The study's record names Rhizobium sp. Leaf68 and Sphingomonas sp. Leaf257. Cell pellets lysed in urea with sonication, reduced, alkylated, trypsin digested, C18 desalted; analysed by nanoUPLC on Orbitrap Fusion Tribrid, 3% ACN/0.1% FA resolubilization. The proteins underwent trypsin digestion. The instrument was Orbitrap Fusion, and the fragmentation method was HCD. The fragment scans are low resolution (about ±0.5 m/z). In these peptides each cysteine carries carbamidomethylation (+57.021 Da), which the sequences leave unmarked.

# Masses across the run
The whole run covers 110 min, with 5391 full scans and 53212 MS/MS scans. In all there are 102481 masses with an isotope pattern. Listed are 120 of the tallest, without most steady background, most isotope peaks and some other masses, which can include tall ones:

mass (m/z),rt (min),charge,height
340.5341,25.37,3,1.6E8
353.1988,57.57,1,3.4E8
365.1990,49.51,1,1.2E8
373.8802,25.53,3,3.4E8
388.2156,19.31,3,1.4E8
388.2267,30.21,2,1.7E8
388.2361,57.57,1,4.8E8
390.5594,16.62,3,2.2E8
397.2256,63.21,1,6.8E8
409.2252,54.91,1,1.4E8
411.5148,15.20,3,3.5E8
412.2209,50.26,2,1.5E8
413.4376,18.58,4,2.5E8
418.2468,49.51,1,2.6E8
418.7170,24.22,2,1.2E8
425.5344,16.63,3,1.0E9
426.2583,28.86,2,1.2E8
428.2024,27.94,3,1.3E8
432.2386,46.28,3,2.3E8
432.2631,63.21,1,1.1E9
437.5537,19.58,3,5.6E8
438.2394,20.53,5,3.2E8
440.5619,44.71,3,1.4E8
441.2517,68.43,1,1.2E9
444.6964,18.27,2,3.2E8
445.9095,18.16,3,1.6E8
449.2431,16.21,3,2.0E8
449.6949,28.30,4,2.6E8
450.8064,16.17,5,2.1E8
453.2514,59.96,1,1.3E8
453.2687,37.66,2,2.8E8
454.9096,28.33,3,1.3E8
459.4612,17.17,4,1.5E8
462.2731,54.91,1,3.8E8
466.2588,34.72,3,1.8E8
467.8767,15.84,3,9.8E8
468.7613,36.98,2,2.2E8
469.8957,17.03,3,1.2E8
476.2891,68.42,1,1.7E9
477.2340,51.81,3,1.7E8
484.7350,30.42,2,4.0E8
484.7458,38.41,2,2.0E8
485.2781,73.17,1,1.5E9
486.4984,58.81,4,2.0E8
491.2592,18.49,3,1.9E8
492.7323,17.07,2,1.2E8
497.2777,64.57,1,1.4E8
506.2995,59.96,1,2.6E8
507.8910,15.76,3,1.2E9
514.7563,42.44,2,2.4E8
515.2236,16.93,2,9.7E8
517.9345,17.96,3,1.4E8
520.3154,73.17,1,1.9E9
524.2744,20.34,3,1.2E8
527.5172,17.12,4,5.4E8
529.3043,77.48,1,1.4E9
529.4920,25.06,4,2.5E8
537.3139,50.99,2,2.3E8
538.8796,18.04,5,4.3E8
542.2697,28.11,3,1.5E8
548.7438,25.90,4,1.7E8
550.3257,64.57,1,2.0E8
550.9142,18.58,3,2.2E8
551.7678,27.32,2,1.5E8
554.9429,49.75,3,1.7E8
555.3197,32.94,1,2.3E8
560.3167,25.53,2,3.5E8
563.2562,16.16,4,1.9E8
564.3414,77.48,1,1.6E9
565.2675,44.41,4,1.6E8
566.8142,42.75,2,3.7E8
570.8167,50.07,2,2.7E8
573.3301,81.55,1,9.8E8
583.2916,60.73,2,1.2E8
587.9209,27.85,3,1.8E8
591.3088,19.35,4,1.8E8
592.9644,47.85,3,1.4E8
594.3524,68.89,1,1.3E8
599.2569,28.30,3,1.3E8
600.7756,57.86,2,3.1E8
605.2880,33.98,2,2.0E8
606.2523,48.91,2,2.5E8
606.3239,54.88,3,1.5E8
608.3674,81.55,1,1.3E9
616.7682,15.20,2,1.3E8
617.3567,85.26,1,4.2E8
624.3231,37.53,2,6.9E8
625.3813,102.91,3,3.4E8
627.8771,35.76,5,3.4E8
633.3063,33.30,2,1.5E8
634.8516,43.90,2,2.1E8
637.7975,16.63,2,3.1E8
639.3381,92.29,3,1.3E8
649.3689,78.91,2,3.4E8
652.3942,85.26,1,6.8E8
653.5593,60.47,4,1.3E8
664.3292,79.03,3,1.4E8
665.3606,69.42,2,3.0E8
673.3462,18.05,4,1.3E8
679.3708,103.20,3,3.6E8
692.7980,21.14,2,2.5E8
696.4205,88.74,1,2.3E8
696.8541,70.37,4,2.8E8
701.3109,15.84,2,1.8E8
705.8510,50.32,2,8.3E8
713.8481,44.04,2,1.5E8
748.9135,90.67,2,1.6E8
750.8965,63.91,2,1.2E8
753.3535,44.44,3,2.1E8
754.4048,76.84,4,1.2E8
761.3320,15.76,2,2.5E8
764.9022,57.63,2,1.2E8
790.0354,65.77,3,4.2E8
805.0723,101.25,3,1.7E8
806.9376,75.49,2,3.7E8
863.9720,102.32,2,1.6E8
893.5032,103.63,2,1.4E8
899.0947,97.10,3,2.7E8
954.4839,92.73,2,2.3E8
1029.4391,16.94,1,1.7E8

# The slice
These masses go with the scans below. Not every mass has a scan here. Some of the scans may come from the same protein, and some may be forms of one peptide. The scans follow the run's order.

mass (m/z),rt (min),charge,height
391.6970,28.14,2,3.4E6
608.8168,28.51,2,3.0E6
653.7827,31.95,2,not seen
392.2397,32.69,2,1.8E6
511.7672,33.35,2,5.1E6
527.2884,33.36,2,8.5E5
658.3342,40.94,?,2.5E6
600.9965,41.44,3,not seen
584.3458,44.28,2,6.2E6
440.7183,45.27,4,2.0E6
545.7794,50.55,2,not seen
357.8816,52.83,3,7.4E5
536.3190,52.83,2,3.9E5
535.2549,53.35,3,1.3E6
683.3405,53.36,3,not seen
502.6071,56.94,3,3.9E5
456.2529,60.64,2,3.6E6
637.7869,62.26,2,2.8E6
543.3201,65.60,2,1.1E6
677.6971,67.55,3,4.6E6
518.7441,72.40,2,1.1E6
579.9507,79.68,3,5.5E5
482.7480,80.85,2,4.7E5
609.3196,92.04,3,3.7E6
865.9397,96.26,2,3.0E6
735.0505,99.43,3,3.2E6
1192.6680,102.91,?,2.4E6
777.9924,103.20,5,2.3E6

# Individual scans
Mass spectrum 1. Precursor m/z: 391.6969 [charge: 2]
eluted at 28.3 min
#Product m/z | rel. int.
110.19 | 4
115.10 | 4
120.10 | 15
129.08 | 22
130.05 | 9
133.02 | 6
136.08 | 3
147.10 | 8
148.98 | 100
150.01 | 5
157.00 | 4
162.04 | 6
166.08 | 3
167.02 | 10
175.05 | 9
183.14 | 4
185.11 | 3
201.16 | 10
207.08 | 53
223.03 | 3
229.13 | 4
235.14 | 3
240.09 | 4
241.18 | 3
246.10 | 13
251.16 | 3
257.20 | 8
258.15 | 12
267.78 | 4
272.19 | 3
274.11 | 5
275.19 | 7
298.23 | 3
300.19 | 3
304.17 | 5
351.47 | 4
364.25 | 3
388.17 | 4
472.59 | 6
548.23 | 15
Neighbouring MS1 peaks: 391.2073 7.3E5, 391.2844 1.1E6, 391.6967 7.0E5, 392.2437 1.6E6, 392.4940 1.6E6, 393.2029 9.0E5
Leading candidate: unidentified

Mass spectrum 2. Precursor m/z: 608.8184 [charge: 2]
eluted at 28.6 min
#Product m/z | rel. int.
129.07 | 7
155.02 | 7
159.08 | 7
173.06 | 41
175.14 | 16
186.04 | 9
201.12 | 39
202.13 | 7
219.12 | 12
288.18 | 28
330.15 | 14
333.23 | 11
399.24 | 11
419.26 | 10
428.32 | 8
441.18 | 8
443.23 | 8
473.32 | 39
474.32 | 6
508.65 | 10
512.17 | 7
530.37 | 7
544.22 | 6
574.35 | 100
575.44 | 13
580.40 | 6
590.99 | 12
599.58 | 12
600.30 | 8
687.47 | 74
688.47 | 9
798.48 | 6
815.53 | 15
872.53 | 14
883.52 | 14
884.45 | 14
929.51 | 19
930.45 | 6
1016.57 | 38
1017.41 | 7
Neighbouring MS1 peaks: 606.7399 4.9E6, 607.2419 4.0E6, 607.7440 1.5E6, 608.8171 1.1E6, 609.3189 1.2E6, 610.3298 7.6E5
Leading candidate: AESGGQITGQLR, 0.99
Source protein: Valine--tRNA ligase (valS, A0ABU5LVM4, Sphingomonas sanguinis)
Peaks accounted for:
173.06	a2
175.14	y1
201.12	b2
288.18	b3 or y2
399.24	y3-NH3 or y7-H2O^2
473.32	y4
474.32	y4 iso1
512.17	b6-H2O
530.37	b6
574.35	y5
575.44	y5 iso1
687.47	y6
688.47	y6 iso1
798.48	y7-NH3
815.53	y7
872.53	y8
929.51	y9 or b10
1016.57	y10
1017.41	y10 iso1

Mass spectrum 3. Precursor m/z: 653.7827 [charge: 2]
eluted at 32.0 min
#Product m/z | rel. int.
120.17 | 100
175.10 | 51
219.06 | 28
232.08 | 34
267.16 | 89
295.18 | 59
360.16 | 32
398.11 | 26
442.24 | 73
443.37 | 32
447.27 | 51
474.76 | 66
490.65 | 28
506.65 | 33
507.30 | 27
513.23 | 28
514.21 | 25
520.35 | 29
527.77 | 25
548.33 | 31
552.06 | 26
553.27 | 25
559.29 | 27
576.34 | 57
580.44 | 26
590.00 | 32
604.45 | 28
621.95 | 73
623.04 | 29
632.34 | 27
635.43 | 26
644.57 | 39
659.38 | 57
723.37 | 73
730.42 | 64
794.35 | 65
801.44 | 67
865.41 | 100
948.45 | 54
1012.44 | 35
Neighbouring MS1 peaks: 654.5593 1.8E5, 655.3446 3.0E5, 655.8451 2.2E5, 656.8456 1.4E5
Leading candidate: FFM[+15.9949]AAM[+15.9949]ESQGR, 0.99
Source protein: Valine--tRNA ligase (valS, A0ABU5LVM4, Sphingomonas sanguinis)
Peaks accounted for:
175.10	y1
232.08	y2
267.16	a2
295.18	b2
360.16	y3
398.11	y7^2
442.24	b3
447.27	y4
506.65	y9^2
513.23	b4
559.29	y5-NH3
576.34	y5
580.44	y10^2
644.57	precursor-H2O^2
723.37	y6
794.35	y7
865.41	y8
1012.44	y9

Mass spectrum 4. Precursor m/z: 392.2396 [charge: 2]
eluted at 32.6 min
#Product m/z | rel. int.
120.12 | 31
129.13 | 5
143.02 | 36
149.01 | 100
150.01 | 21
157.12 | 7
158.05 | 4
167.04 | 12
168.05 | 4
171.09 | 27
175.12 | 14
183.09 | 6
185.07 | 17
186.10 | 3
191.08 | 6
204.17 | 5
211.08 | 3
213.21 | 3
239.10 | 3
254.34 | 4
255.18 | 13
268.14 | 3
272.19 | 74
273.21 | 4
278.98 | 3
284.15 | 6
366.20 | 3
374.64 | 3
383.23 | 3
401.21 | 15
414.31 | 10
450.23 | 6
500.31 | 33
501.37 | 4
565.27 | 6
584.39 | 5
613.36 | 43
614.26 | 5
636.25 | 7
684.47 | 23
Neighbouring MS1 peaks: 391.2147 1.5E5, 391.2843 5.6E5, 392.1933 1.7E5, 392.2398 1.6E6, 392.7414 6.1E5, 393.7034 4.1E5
Leading candidate: VALVEPR, 0.99
Source protein: Ribosomal RNA small subunit methyltransferase G (rsmG, A0ABU5LRE4, Sphingomonas sanguinis)
Peaks accounted for:
143.02	a2
157.12	y1-H2O
171.09	b2
175.12	y1
255.18	y2-NH3
272.19	y2
284.15	b3
401.21	y3
500.31	y4
501.37	y4 iso1
613.36	y5
614.26	y5 iso1
684.47	y6

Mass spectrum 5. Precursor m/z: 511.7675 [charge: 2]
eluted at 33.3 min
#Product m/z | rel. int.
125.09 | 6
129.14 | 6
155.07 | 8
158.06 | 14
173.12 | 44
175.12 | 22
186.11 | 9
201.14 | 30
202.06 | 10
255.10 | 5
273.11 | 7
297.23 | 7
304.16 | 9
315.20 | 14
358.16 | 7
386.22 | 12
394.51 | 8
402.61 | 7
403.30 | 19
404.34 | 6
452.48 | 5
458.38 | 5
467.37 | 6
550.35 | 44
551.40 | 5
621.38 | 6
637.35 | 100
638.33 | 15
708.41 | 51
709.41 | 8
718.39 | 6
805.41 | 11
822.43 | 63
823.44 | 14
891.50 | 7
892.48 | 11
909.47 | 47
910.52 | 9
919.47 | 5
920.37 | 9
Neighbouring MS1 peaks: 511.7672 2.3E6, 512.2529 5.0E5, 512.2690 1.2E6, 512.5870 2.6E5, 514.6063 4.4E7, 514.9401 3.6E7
Leading candidate: LSNASFVER, 0.99
Source protein: Valine--tRNA ligase (valS, A0ABU5LVM4, Sphingomonas sanguinis)
Peaks accounted for:
158.06	y1-NH3
173.12	a2
175.12	y1
201.14	b2
297.23	b3-H2O
304.16	y2
315.20	b3
358.16	a4
386.22	b4
403.30	y3
404.34	y3 iso1
550.35	y4
551.40	y4 iso1
637.35	y5
638.33	y5 iso1
708.41	y6
709.41	y6 iso1
805.41	y7-NH3
822.43	y7
823.44	y7 iso1
891.50	y8-H2O
892.48	y8-NH3
909.47	y8
910.52	y8 iso1

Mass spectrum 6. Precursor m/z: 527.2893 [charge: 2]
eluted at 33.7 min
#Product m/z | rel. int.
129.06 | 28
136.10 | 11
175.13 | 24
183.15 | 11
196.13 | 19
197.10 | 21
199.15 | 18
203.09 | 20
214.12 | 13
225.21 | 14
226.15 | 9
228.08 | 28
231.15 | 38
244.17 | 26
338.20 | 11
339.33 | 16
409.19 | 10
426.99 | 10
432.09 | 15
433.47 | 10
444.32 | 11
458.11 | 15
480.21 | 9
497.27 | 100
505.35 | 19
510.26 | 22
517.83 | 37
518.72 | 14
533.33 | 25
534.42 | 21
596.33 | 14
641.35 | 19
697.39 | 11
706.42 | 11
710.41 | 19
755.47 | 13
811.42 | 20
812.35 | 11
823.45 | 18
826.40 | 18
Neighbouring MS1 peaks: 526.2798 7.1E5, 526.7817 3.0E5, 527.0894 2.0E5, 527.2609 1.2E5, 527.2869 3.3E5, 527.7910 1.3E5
Leading candidate: TELNVPPGAR, 0.90
Source protein: Valine--tRNA ligase (valS, A0ABU5LVM4, Sphingomonas sanguinis)
Peaks accounted for:
175.13	y1
203.09	a2
228.08	y2-H2O
231.15	b2
458.11	b4
480.21	y5-NH3
497.27	y5
517.83	precursor-H2O^2
596.33	y6
710.41	y7
823.45	y8

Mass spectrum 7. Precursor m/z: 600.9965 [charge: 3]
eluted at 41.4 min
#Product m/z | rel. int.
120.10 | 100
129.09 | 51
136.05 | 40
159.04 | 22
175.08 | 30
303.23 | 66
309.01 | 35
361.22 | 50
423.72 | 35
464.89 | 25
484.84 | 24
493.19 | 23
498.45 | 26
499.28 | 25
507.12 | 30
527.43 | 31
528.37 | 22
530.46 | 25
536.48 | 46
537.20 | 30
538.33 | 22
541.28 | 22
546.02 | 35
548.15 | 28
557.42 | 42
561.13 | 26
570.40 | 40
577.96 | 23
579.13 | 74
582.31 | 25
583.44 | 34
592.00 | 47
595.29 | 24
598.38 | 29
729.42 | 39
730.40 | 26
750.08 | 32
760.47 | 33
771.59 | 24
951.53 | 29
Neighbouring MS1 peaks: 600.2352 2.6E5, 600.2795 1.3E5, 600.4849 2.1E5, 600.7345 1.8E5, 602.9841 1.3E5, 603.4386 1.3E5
Leading candidate: GRPSTVMVNVTLKDQR, 0.90
Source protein: Transcriptional regulator (NS258_01850, A0A147JCR7, Sphingomonas sanguinis)
Peaks accounted for:
175.08	y1
303.23	y2
537.20	y9^2
582.31	y15^3
595.29	precursor-H2O^3
598.38	b6
729.42	b7
750.08	b14^2
760.47	y6

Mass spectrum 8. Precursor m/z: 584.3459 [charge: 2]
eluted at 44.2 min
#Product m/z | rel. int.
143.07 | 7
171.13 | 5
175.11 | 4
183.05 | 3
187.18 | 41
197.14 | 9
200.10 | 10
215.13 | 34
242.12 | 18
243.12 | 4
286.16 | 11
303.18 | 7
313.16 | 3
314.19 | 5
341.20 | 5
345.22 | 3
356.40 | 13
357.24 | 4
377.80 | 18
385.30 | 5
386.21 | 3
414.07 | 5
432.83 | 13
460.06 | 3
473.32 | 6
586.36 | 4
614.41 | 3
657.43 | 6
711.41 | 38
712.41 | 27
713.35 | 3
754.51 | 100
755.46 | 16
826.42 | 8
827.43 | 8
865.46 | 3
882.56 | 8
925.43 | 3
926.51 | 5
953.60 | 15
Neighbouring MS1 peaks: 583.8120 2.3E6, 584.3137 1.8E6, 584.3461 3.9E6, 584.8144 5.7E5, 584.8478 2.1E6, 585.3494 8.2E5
Leading candidate: TLAQPAIQAVR, 0.99
Source protein: Valine--tRNA ligase (valS, A0ABU5LVM4, Sphingomonas sanguinis)
Peaks accounted for:
175.11	y1
187.18	a2
197.14	b2-H2O
215.13	b2
286.16	b3
345.22	y3
377.80	y7^2
473.32	y4
586.36	y5
657.43	y6
754.51	y7
755.46	y7 iso1
865.46	y8-NH3
882.56	y8
953.60	y9

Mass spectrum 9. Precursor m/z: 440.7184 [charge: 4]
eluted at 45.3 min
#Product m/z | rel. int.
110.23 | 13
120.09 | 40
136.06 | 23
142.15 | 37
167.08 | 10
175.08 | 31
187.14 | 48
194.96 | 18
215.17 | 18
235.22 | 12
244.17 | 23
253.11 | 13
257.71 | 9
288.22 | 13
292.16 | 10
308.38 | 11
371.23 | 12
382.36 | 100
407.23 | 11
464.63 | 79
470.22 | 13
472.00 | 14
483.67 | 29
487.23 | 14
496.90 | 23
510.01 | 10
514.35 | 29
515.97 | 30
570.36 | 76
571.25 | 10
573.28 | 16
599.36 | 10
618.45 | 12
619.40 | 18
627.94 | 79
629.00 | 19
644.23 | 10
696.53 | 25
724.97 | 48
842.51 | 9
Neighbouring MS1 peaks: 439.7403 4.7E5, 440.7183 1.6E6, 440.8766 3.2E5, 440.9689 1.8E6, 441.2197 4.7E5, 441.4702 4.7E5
Leading candidate: ITPGHDFNDFEVGRR, 0.99
Source protein: Valine--tRNA ligase (valS, A0ABU5LVM4, Sphingomonas sanguinis)
Peaks accounted for:
110.23	H immonium
120.09	F immonium
175.08	y1
187.14	a2
215.17	b2
244.17	y4^2
371.23	y3-NH3
382.36	y6^2
464.63	y11^3
470.22	y4-NH3
483.67	y12^3
487.23	y4
496.90	y8^2
515.97	y13^3
570.36	y9^2
599.36	y5-NH3
627.94	y10^2
696.53	y11^2
724.97	y12^2

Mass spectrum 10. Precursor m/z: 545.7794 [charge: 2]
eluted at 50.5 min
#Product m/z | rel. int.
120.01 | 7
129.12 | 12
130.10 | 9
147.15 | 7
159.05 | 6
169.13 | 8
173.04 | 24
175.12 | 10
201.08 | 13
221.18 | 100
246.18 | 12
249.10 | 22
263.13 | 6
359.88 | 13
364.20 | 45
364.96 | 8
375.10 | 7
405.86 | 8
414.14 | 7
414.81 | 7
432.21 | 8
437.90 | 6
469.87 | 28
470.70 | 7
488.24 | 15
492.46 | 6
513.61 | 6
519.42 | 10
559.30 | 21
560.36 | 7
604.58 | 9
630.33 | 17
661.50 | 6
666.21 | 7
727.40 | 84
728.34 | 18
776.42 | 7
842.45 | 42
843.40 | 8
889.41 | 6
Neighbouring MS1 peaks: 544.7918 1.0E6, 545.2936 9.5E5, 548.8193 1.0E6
Leading candidate: TFDPAAIEAR, 0.99
Source protein: Valine--tRNA ligase (valS, A0ABU5LVM4, Sphingomonas sanguinis)
Peaks accounted for:
120.01	F immonium
175.12	y1
221.18	a2
246.18	y2
249.10	b2
364.20	b3 or y7^2
375.10	y3
488.24	y4
559.30	y5
560.36	y5 iso1
630.33	y6
727.40	y7
728.34	y7 iso1
842.45	y8
843.40	y8 iso1

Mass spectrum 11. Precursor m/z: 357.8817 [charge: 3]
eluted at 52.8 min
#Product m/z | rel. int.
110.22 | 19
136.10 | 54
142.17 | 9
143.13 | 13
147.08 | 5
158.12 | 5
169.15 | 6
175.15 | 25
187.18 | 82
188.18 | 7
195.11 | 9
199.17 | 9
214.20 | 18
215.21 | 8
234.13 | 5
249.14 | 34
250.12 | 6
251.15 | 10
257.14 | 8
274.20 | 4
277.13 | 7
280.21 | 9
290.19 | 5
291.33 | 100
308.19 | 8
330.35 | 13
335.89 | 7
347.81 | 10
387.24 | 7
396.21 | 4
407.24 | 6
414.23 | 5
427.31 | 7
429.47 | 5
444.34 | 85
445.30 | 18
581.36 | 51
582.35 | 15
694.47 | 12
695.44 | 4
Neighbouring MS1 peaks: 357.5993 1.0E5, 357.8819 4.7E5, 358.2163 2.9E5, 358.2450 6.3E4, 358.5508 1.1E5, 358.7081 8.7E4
Leading candidate: TLYLHGLVR, 0.98
Source protein: Valine--tRNA ligase (valS, A0ABU5LVM4, Sphingomonas sanguinis)
Peaks accounted for:
110.22	H immonium
136.10	Y immonium
158.12	y1-NH3
175.15	y1
187.18	a2
257.14	y2-NH3
274.20	y2
291.33	y5^2
347.81	y6^2
387.24	y3
427.31	y4-NH3
429.47	y7^2
444.34	y4
445.30	y4 iso1
581.36	y5
582.35	y5 iso1
694.47	y6
695.44	y6 iso1

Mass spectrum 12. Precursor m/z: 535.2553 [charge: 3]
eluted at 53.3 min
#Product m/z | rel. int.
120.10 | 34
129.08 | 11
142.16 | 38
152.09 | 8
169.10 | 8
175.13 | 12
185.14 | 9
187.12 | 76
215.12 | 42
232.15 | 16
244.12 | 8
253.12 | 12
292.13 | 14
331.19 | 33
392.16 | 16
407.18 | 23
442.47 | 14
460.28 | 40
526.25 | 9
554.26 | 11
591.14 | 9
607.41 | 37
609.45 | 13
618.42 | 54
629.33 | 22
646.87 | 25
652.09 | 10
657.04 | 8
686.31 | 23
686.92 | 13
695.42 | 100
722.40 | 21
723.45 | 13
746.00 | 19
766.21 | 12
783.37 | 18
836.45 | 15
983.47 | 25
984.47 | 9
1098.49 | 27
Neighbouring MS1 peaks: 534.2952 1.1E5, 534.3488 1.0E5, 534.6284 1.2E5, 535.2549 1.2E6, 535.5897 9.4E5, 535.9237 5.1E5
Against scan 9, the neutral mass is about 156.10 Da lighter. The peaks in common include scan 9's b2 and y1. Moved by the same mass, divided by the ion's charge: scan 9's y4 to 331.19 (y3 here), y11^2 to 618.42 (y10^2 here), y12^2 to 646.87 (y11^2 here).
Leading candidate: ITPGHDFNDFEVGR, 0.99
Source protein: Valine--tRNA ligase (valS, A0ABU5LVM4, Sphingomonas sanguinis)
Peaks accounted for:
120.10	F immonium
175.13	y1
185.14	b4^2
187.12	a2
215.12	b2
232.15	y2
331.19	y3
460.28	y4
607.41	y5
609.45	y10-H2O^2
618.42	y10^2
646.87	y11^2
695.42	y12^2
722.40	y6
746.00	y13^2
836.45	y7
983.47	y8
984.47	y8 iso1
1098.49	y9

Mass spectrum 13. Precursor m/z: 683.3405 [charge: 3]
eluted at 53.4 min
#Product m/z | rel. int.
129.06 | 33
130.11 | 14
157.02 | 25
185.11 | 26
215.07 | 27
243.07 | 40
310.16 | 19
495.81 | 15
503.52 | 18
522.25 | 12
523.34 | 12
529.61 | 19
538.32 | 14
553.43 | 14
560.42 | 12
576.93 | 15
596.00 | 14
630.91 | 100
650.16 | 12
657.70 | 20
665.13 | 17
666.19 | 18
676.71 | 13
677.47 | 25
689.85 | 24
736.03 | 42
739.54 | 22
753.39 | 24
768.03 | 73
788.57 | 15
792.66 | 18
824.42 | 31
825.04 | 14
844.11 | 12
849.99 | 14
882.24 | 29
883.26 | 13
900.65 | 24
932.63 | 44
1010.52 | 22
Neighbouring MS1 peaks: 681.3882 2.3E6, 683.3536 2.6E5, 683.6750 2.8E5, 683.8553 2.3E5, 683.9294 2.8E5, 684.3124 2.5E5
Leading candidate: no reliable match

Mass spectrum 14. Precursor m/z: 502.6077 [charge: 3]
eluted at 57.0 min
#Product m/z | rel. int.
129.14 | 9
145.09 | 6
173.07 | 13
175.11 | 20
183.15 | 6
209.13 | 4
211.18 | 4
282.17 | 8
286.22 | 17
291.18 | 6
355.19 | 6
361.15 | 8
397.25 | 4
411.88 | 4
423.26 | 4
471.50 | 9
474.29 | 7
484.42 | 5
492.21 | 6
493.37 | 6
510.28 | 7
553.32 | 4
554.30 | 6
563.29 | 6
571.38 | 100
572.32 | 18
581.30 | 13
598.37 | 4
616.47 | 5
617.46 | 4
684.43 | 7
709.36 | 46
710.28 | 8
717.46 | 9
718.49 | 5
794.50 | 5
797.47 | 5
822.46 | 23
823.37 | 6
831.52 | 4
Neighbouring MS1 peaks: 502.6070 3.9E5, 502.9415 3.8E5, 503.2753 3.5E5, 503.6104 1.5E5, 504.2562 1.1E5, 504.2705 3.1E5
Leading candidate: HAVDSAQLIPLADR, 0.99
Source protein: Ribosomal RNA small subunit methyltransferase G (rsmG, A0ABU5LRE4, Sphingomonas sanguinis)
Peaks accounted for:
175.11	y1
209.13	b2
286.22	y5^2
355.19	b7^2
361.15	y3
411.88	b8^2
423.26	b4
474.29	y4
492.21	b5-H2O
510.28	b5
554.30	y5-NH3
563.29	b6-H2O
571.38	y5
572.32	y5 iso1
581.30	b6
684.43	y6
709.36	b7
710.28	b7 iso1
797.47	y7
822.46	b8
823.37	b8 iso1

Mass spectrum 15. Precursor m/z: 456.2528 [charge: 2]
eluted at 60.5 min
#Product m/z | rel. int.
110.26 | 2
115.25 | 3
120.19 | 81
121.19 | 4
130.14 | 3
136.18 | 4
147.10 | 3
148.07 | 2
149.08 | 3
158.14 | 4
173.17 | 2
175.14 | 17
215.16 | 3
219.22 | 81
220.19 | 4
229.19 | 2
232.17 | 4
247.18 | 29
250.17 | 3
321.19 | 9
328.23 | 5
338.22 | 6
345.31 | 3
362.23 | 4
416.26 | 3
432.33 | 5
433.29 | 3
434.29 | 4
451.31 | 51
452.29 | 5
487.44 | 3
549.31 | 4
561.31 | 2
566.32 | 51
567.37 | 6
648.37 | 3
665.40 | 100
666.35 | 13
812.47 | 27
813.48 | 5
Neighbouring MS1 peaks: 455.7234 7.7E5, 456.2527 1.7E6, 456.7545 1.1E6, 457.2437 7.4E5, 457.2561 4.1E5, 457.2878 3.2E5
Leading candidate: VFVDLYR, 0.99
Source protein: Valine--tRNA ligase (valS, A0ABU5LVM4, Sphingomonas sanguinis)
Peaks accounted for:
120.19	F immonium
136.18	Y immonium
158.14	y1-NH3
175.14	y1
219.22	a2
229.19	b2-H2O
247.18	b2
321.19	y2-NH3
328.23	b3-H2O
338.22	y2
434.29	y3-NH3
451.31	y3
452.29	y3 iso1
549.31	y4-NH3
566.32	y4
567.37	y4 iso1
648.37	y5-NH3
665.40	y5
666.35	y5 iso1
812.47	y6
813.48	y6 iso1

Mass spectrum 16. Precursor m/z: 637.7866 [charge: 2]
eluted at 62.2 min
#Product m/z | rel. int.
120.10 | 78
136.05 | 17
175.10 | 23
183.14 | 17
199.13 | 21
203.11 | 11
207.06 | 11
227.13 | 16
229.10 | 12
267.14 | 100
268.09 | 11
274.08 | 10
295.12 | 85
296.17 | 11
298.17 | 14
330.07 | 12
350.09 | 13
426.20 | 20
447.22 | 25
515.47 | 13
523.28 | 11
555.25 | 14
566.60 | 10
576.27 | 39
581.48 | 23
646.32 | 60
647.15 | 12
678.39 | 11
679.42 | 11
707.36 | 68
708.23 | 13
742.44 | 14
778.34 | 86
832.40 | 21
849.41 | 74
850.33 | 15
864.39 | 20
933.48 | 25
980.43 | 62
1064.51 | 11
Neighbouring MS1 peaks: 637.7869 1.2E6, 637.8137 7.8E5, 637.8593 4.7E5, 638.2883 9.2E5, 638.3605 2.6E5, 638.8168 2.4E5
Compared with scan 3, the neutral mass is about 31.99 Da lighter. Shared peaks include that scan's b2, y1, y4 and y5. Moved by the same mass: that scan's y9 to 980.43.
Leading candidate: FFMAAMESQGR, 0.99
Source protein: Valine--tRNA ligase (valS, A0ABU5LVM4, Sphingomonas sanguinis)
Peaks accounted for:
175.10	y1
267.14	a2
295.12	b2
426.20	b3
447.22	y4
555.25	y10-H2O^2
576.27	y5
707.36	y6
708.23	y6 iso1
778.34	y7
832.40	y8-NH3
849.41	y8
850.33	y8 iso1
980.43	y9

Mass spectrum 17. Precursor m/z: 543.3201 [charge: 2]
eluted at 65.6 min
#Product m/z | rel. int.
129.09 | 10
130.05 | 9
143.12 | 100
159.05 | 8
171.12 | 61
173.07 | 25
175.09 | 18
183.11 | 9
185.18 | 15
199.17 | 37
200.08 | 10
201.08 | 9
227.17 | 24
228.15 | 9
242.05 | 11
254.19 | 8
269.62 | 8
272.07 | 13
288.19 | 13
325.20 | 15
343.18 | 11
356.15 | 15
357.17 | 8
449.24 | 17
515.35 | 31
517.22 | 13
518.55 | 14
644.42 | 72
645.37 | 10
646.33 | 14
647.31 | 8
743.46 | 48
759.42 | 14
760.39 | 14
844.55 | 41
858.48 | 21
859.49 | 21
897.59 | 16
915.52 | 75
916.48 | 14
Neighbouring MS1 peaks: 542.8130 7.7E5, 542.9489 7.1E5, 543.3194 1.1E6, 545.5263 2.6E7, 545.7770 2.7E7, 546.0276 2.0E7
Leading candidate: AVATVENLLR, 0.99
Source protein: Ribosomal RNA small subunit methyltransferase G (rsmG, A0ABU5LRE4, Sphingomonas sanguinis)
Peaks accounted for:
143.12	a2
171.12	b2
175.09	y1
242.05	b3
288.19	y2
325.20	b4-H2O
343.18	b4
515.35	y4
644.42	y5
645.37	y5 iso1
743.46	y6
844.55	y7
915.52	y8
916.48	y8 iso1

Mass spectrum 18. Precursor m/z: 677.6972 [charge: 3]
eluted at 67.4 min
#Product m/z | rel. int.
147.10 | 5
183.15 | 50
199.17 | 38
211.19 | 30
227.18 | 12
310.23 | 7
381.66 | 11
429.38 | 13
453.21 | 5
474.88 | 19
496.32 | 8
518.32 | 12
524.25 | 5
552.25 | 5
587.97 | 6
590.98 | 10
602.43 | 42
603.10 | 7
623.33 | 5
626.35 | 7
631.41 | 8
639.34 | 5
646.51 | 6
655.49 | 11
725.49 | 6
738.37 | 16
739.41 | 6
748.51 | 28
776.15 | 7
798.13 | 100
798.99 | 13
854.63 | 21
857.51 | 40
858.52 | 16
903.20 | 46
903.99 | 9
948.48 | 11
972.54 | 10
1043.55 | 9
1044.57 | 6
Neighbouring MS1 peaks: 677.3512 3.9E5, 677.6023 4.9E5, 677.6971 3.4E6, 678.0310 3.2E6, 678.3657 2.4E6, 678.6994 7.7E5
Leading candidate: LIPIVADEHADPELGSGAVK, 0.99
Source protein: Valine--tRNA ligase (valS, A0ABU5LVM4, Sphingomonas sanguinis)
Peaks accounted for:
147.10	y1
199.17	a2
227.18	b2
429.38	y9^2
518.32	y6
587.97	b11^2
590.98	y12^2
602.43	y18^3
631.41	y7
646.51	y13-H2O^2
655.49	y13^2
748.51	y15^2 or b14-H2O^2
798.13	y16^2
854.63	y17^2
857.51	y9
858.52	y9 iso1
903.20	y18^2
972.54	y10
1043.55	y11
1044.57	y11 iso1

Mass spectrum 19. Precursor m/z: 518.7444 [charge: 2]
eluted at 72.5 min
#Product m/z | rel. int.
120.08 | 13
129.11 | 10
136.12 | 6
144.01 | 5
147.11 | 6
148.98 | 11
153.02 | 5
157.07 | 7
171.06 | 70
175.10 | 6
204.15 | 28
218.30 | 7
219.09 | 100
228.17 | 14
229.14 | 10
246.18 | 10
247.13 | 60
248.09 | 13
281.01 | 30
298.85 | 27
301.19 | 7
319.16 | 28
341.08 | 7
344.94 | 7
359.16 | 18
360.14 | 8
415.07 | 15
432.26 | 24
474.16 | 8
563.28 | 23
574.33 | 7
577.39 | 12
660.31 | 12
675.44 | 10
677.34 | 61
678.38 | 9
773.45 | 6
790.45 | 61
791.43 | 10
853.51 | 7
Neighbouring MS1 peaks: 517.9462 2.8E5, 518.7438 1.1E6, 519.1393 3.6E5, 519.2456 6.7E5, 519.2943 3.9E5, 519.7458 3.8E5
Leading candidate: DMLNMLDGK, 0.99
Source protein: Valine--tRNA ligase (valS, A0ABU5LVM4, Sphingomonas sanguinis)
Peaks accounted for:
129.11	y1-H2O
147.11	y1
204.15	y2
219.09	a2
247.13	b2
301.19	y3-H2O
319.16	y3
360.14	b3
432.26	y4
474.16	b4
563.28	y5
660.31	y6-NH3
677.34	y6
678.38	y6 iso1
773.45	y7-NH3
790.45	y7
791.43	y7 iso1

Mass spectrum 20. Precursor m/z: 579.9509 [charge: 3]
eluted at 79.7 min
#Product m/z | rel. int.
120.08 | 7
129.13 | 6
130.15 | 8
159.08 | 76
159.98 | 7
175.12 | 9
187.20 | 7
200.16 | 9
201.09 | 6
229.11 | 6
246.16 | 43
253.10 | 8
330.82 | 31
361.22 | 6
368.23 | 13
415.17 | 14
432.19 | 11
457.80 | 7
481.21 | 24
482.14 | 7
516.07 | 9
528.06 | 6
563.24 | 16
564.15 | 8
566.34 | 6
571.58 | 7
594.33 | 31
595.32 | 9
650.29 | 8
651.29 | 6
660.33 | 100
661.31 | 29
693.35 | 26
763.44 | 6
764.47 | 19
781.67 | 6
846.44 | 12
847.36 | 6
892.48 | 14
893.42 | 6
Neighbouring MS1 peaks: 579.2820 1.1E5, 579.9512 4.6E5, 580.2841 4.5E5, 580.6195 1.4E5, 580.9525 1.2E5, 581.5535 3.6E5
Leading candidate: DHDLIVAQWPMADAR, 0.99
Source protein: Valine--tRNA ligase (valS, A0ABU5LVM4, Sphingomonas sanguinis)
Peaks accounted for:
159.08	W immonium
175.12	y1
229.11	y2-NH3
246.16	y2
253.10	b2
330.82	y6^2
361.22	y3
368.23	b3
432.19	y4
481.21	b4
482.14	b4 iso1
563.24	y5
564.15	y5 iso1
566.34	a5
594.33	b5
595.32	b5 iso1
660.33	y6
661.31	y6 iso1
693.35	b6
764.47	b7
846.44	y7
847.36	y7 iso1
892.48	b8
893.42	b8 iso1

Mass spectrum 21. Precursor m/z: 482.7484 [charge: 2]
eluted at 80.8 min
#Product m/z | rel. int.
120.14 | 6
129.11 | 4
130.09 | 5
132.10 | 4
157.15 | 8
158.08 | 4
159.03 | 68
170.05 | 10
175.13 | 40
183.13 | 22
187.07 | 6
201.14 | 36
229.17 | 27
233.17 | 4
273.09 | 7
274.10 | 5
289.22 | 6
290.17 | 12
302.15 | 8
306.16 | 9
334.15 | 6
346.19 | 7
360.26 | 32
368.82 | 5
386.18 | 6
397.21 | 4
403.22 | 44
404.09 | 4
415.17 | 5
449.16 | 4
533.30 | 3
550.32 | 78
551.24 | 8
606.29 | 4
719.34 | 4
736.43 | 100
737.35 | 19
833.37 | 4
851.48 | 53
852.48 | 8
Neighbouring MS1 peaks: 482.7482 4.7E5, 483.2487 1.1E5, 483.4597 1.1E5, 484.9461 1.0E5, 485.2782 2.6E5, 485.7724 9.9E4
Leading candidate: IDWFLDR, 0.99
Source protein: Ribosomal RNA small subunit methyltransferase G (rsmG, A0ABU5LRE4, Sphingomonas sanguinis)
Peaks accounted for:
120.14	F immonium
157.15	y1-H2O
159.03	W immonium
175.13	y1
201.14	a2
229.17	b2
273.09	y2-NH3
290.17	y2
368.82	y5^2
386.18	y3-NH3
397.21	b3-H2O
403.22	y3
404.09	y3 iso1
415.17	b3
533.30	y4-NH3
550.32	y4
551.24	y4 iso1
719.34	y5-NH3
736.43	y5
737.35	y5 iso1
833.37	y6-H2O
851.48	y6
852.48	y6 iso1

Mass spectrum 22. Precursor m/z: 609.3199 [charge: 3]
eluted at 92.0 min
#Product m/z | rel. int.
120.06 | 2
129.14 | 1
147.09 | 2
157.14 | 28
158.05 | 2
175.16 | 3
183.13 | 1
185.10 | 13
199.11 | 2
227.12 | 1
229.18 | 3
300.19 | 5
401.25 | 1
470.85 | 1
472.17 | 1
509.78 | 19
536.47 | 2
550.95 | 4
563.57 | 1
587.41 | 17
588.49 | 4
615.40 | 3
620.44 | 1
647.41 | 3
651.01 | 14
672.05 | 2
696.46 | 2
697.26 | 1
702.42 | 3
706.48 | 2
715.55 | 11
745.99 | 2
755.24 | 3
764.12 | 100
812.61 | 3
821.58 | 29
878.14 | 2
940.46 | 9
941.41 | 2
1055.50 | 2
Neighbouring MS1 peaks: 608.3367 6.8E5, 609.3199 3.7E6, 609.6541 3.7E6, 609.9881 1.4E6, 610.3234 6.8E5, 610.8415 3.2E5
Leading candidate: ALDPEAEREIDWLIR, 0.99
Source protein: Valine--tRNA ligase (valS, A0ABU5LVM4, Sphingomonas sanguinis)
Peaks accounted for:
157.14	a2 or y1-H2O
175.16	y1
185.10	b2
300.19	b3
509.78	y12^3
550.95	y8^2
587.41	y4
588.49	y4 iso1
615.40	y9^2
651.01	y10^2
702.42	y5
706.48	y11-H2O^2
715.55	y11^2
764.12	y12^2
812.61	y13-H2O^2
821.58	y13^2

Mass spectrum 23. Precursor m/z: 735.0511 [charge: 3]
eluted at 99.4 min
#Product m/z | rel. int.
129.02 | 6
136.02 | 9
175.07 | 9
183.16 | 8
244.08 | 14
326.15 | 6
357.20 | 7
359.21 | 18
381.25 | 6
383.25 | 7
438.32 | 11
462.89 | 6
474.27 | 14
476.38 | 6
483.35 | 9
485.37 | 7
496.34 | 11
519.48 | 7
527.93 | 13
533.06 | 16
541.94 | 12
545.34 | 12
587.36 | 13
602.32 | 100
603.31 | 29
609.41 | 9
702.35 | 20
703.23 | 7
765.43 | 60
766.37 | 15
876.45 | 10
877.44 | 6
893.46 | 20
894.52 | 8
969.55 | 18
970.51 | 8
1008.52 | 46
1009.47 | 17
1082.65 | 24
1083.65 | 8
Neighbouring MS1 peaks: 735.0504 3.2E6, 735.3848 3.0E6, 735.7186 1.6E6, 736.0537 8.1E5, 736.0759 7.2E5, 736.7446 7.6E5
Leading candidate: SKGNTVDPLGLIDQYGADALR, 0.99
Source protein: Valine--tRNA ligase (valS, A0ABU5LVM4, Sphingomonas sanguinis)
Peaks accounted for:
136.02	Y immonium
175.07	y1
359.21	y3 or a4
383.25	y7^2
474.27	y4
476.38	b10-H2O^2
485.37	b10^2
533.06	b11-H2O^2
541.94	b11^2
545.34	y5
587.36	b6
602.32	y6
603.31	y6 iso1
702.35	b7
703.23	b7 iso1
765.43	y7
766.37	y7 iso1
876.45	y8-NH3
877.44	y8-NH3 iso1
893.46	y8
969.55	b10
970.51	b10 iso1
1008.52	y9
1009.47	y9 iso1
1082.65	b11
1083.65	b11 iso1

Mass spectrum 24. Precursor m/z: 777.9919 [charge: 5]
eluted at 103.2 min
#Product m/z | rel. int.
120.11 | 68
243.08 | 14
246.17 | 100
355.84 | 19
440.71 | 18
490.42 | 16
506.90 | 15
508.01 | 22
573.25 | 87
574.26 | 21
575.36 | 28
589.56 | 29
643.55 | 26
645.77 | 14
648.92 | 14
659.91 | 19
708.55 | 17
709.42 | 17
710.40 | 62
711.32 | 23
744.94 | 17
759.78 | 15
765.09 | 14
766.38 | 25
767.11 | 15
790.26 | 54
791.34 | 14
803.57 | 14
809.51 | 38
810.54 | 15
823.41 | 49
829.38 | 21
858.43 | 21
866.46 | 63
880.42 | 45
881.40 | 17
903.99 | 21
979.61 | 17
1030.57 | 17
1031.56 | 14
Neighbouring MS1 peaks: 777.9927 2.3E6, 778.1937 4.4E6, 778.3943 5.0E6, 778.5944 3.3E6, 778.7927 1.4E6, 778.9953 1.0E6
Leading candidate: LRYPLADGSGFIEVATTRPETMLADMAVAVHPDDAR, 0.90
Source protein: Valine--tRNA ligase (valS, A0ABU5LVM4, Sphingomonas sanguinis)
Peaks accounted for:
120.11	F immonium
246.17	y2
355.84	y6^2
440.71	y8^2
490.42	y9^2
573.25	y5
574.26	y5 iso1
589.56	b11^2
643.55	b5
648.92	y12^2
710.40	y6
711.32	y6 iso1
790.26	y22^3
809.51	y7
810.54	y7 iso1
823.41	y23^3
829.38	b7
866.46	y24^3
880.42	y8
881.40	y8 iso1
903.99	y25^3
979.61	y9
1030.57	b10
1031.56	b10 iso1

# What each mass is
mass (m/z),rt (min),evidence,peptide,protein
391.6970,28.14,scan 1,unlabelled,-
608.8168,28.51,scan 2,AESGGQITGQLR,valS
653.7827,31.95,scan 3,FFM[+15.9949]AAM[+15.9949]ESQGR,valS
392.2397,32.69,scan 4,VALVEPR,rsmG
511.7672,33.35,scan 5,LSNASFVER,valS
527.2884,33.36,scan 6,TELNVPPGAR,valS
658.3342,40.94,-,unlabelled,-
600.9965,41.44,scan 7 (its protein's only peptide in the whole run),GRPSTVMVNVTLKDQR,Transcriptional regulator (A0A147JCR7) (rests on one peptide)
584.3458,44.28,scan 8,TLAQPAIQAVR,valS
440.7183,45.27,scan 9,ITPGHDFNDFEVGRR,valS
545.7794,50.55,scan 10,TFDPAAIEAR,valS
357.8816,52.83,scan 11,TLYLHGLVR,valS
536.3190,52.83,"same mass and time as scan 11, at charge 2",TLYLHGLVR,valS
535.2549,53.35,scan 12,ITPGHDFNDFEVGR,valS
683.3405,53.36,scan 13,unlabelled,-
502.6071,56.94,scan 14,HAVDSAQLIPLADR,rsmG
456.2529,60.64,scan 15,VFVDLYR,valS
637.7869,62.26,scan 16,FFMAAMESQGR,valS
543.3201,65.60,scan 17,AVATVENLLR,rsmG
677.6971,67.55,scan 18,LIPIVADEHADPELGSGAVK,valS
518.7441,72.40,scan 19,DMLNMLDGK,valS
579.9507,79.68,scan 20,DHDLIVAQWPMADAR,valS
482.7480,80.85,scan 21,IDWFLDR,rsmG
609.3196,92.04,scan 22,ALDPEAEREIDWLIR,valS
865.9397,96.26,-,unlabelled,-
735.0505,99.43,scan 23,SKGNTVDPLGLIDQYGADALR,valS
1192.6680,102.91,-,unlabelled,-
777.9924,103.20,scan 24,LRYPLADGSGFIEVATTRPETMLADMAVAVHPDDAR,valS

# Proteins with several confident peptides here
- Scans 2, 3, 5, 6, 8, 9, 10, 11, 12, 15, 16, 18, 19, 20, 22, 23 and 24: 16 peptides of Valine--tRNA ligase (valS, A0ABU5LVM4, Sphingomonas sanguinis). These scans cover residues 7-16, 120-131, 157-163, 201-236, 253-287, 294-302, 383-393, 528-536, 546-577, 718-747, 757-766 and 851-859 of its 890 residues.
- Scans 4, 14, 17 and 21: 4 peptides of Ribosomal RNA small subunit methyltransferase G (rsmG, A0ABU5LRE4, Sphingomonas sanguinis). These scans cover residues 22-28, 51-64, 91-97 and 138-147 of its 204 residues.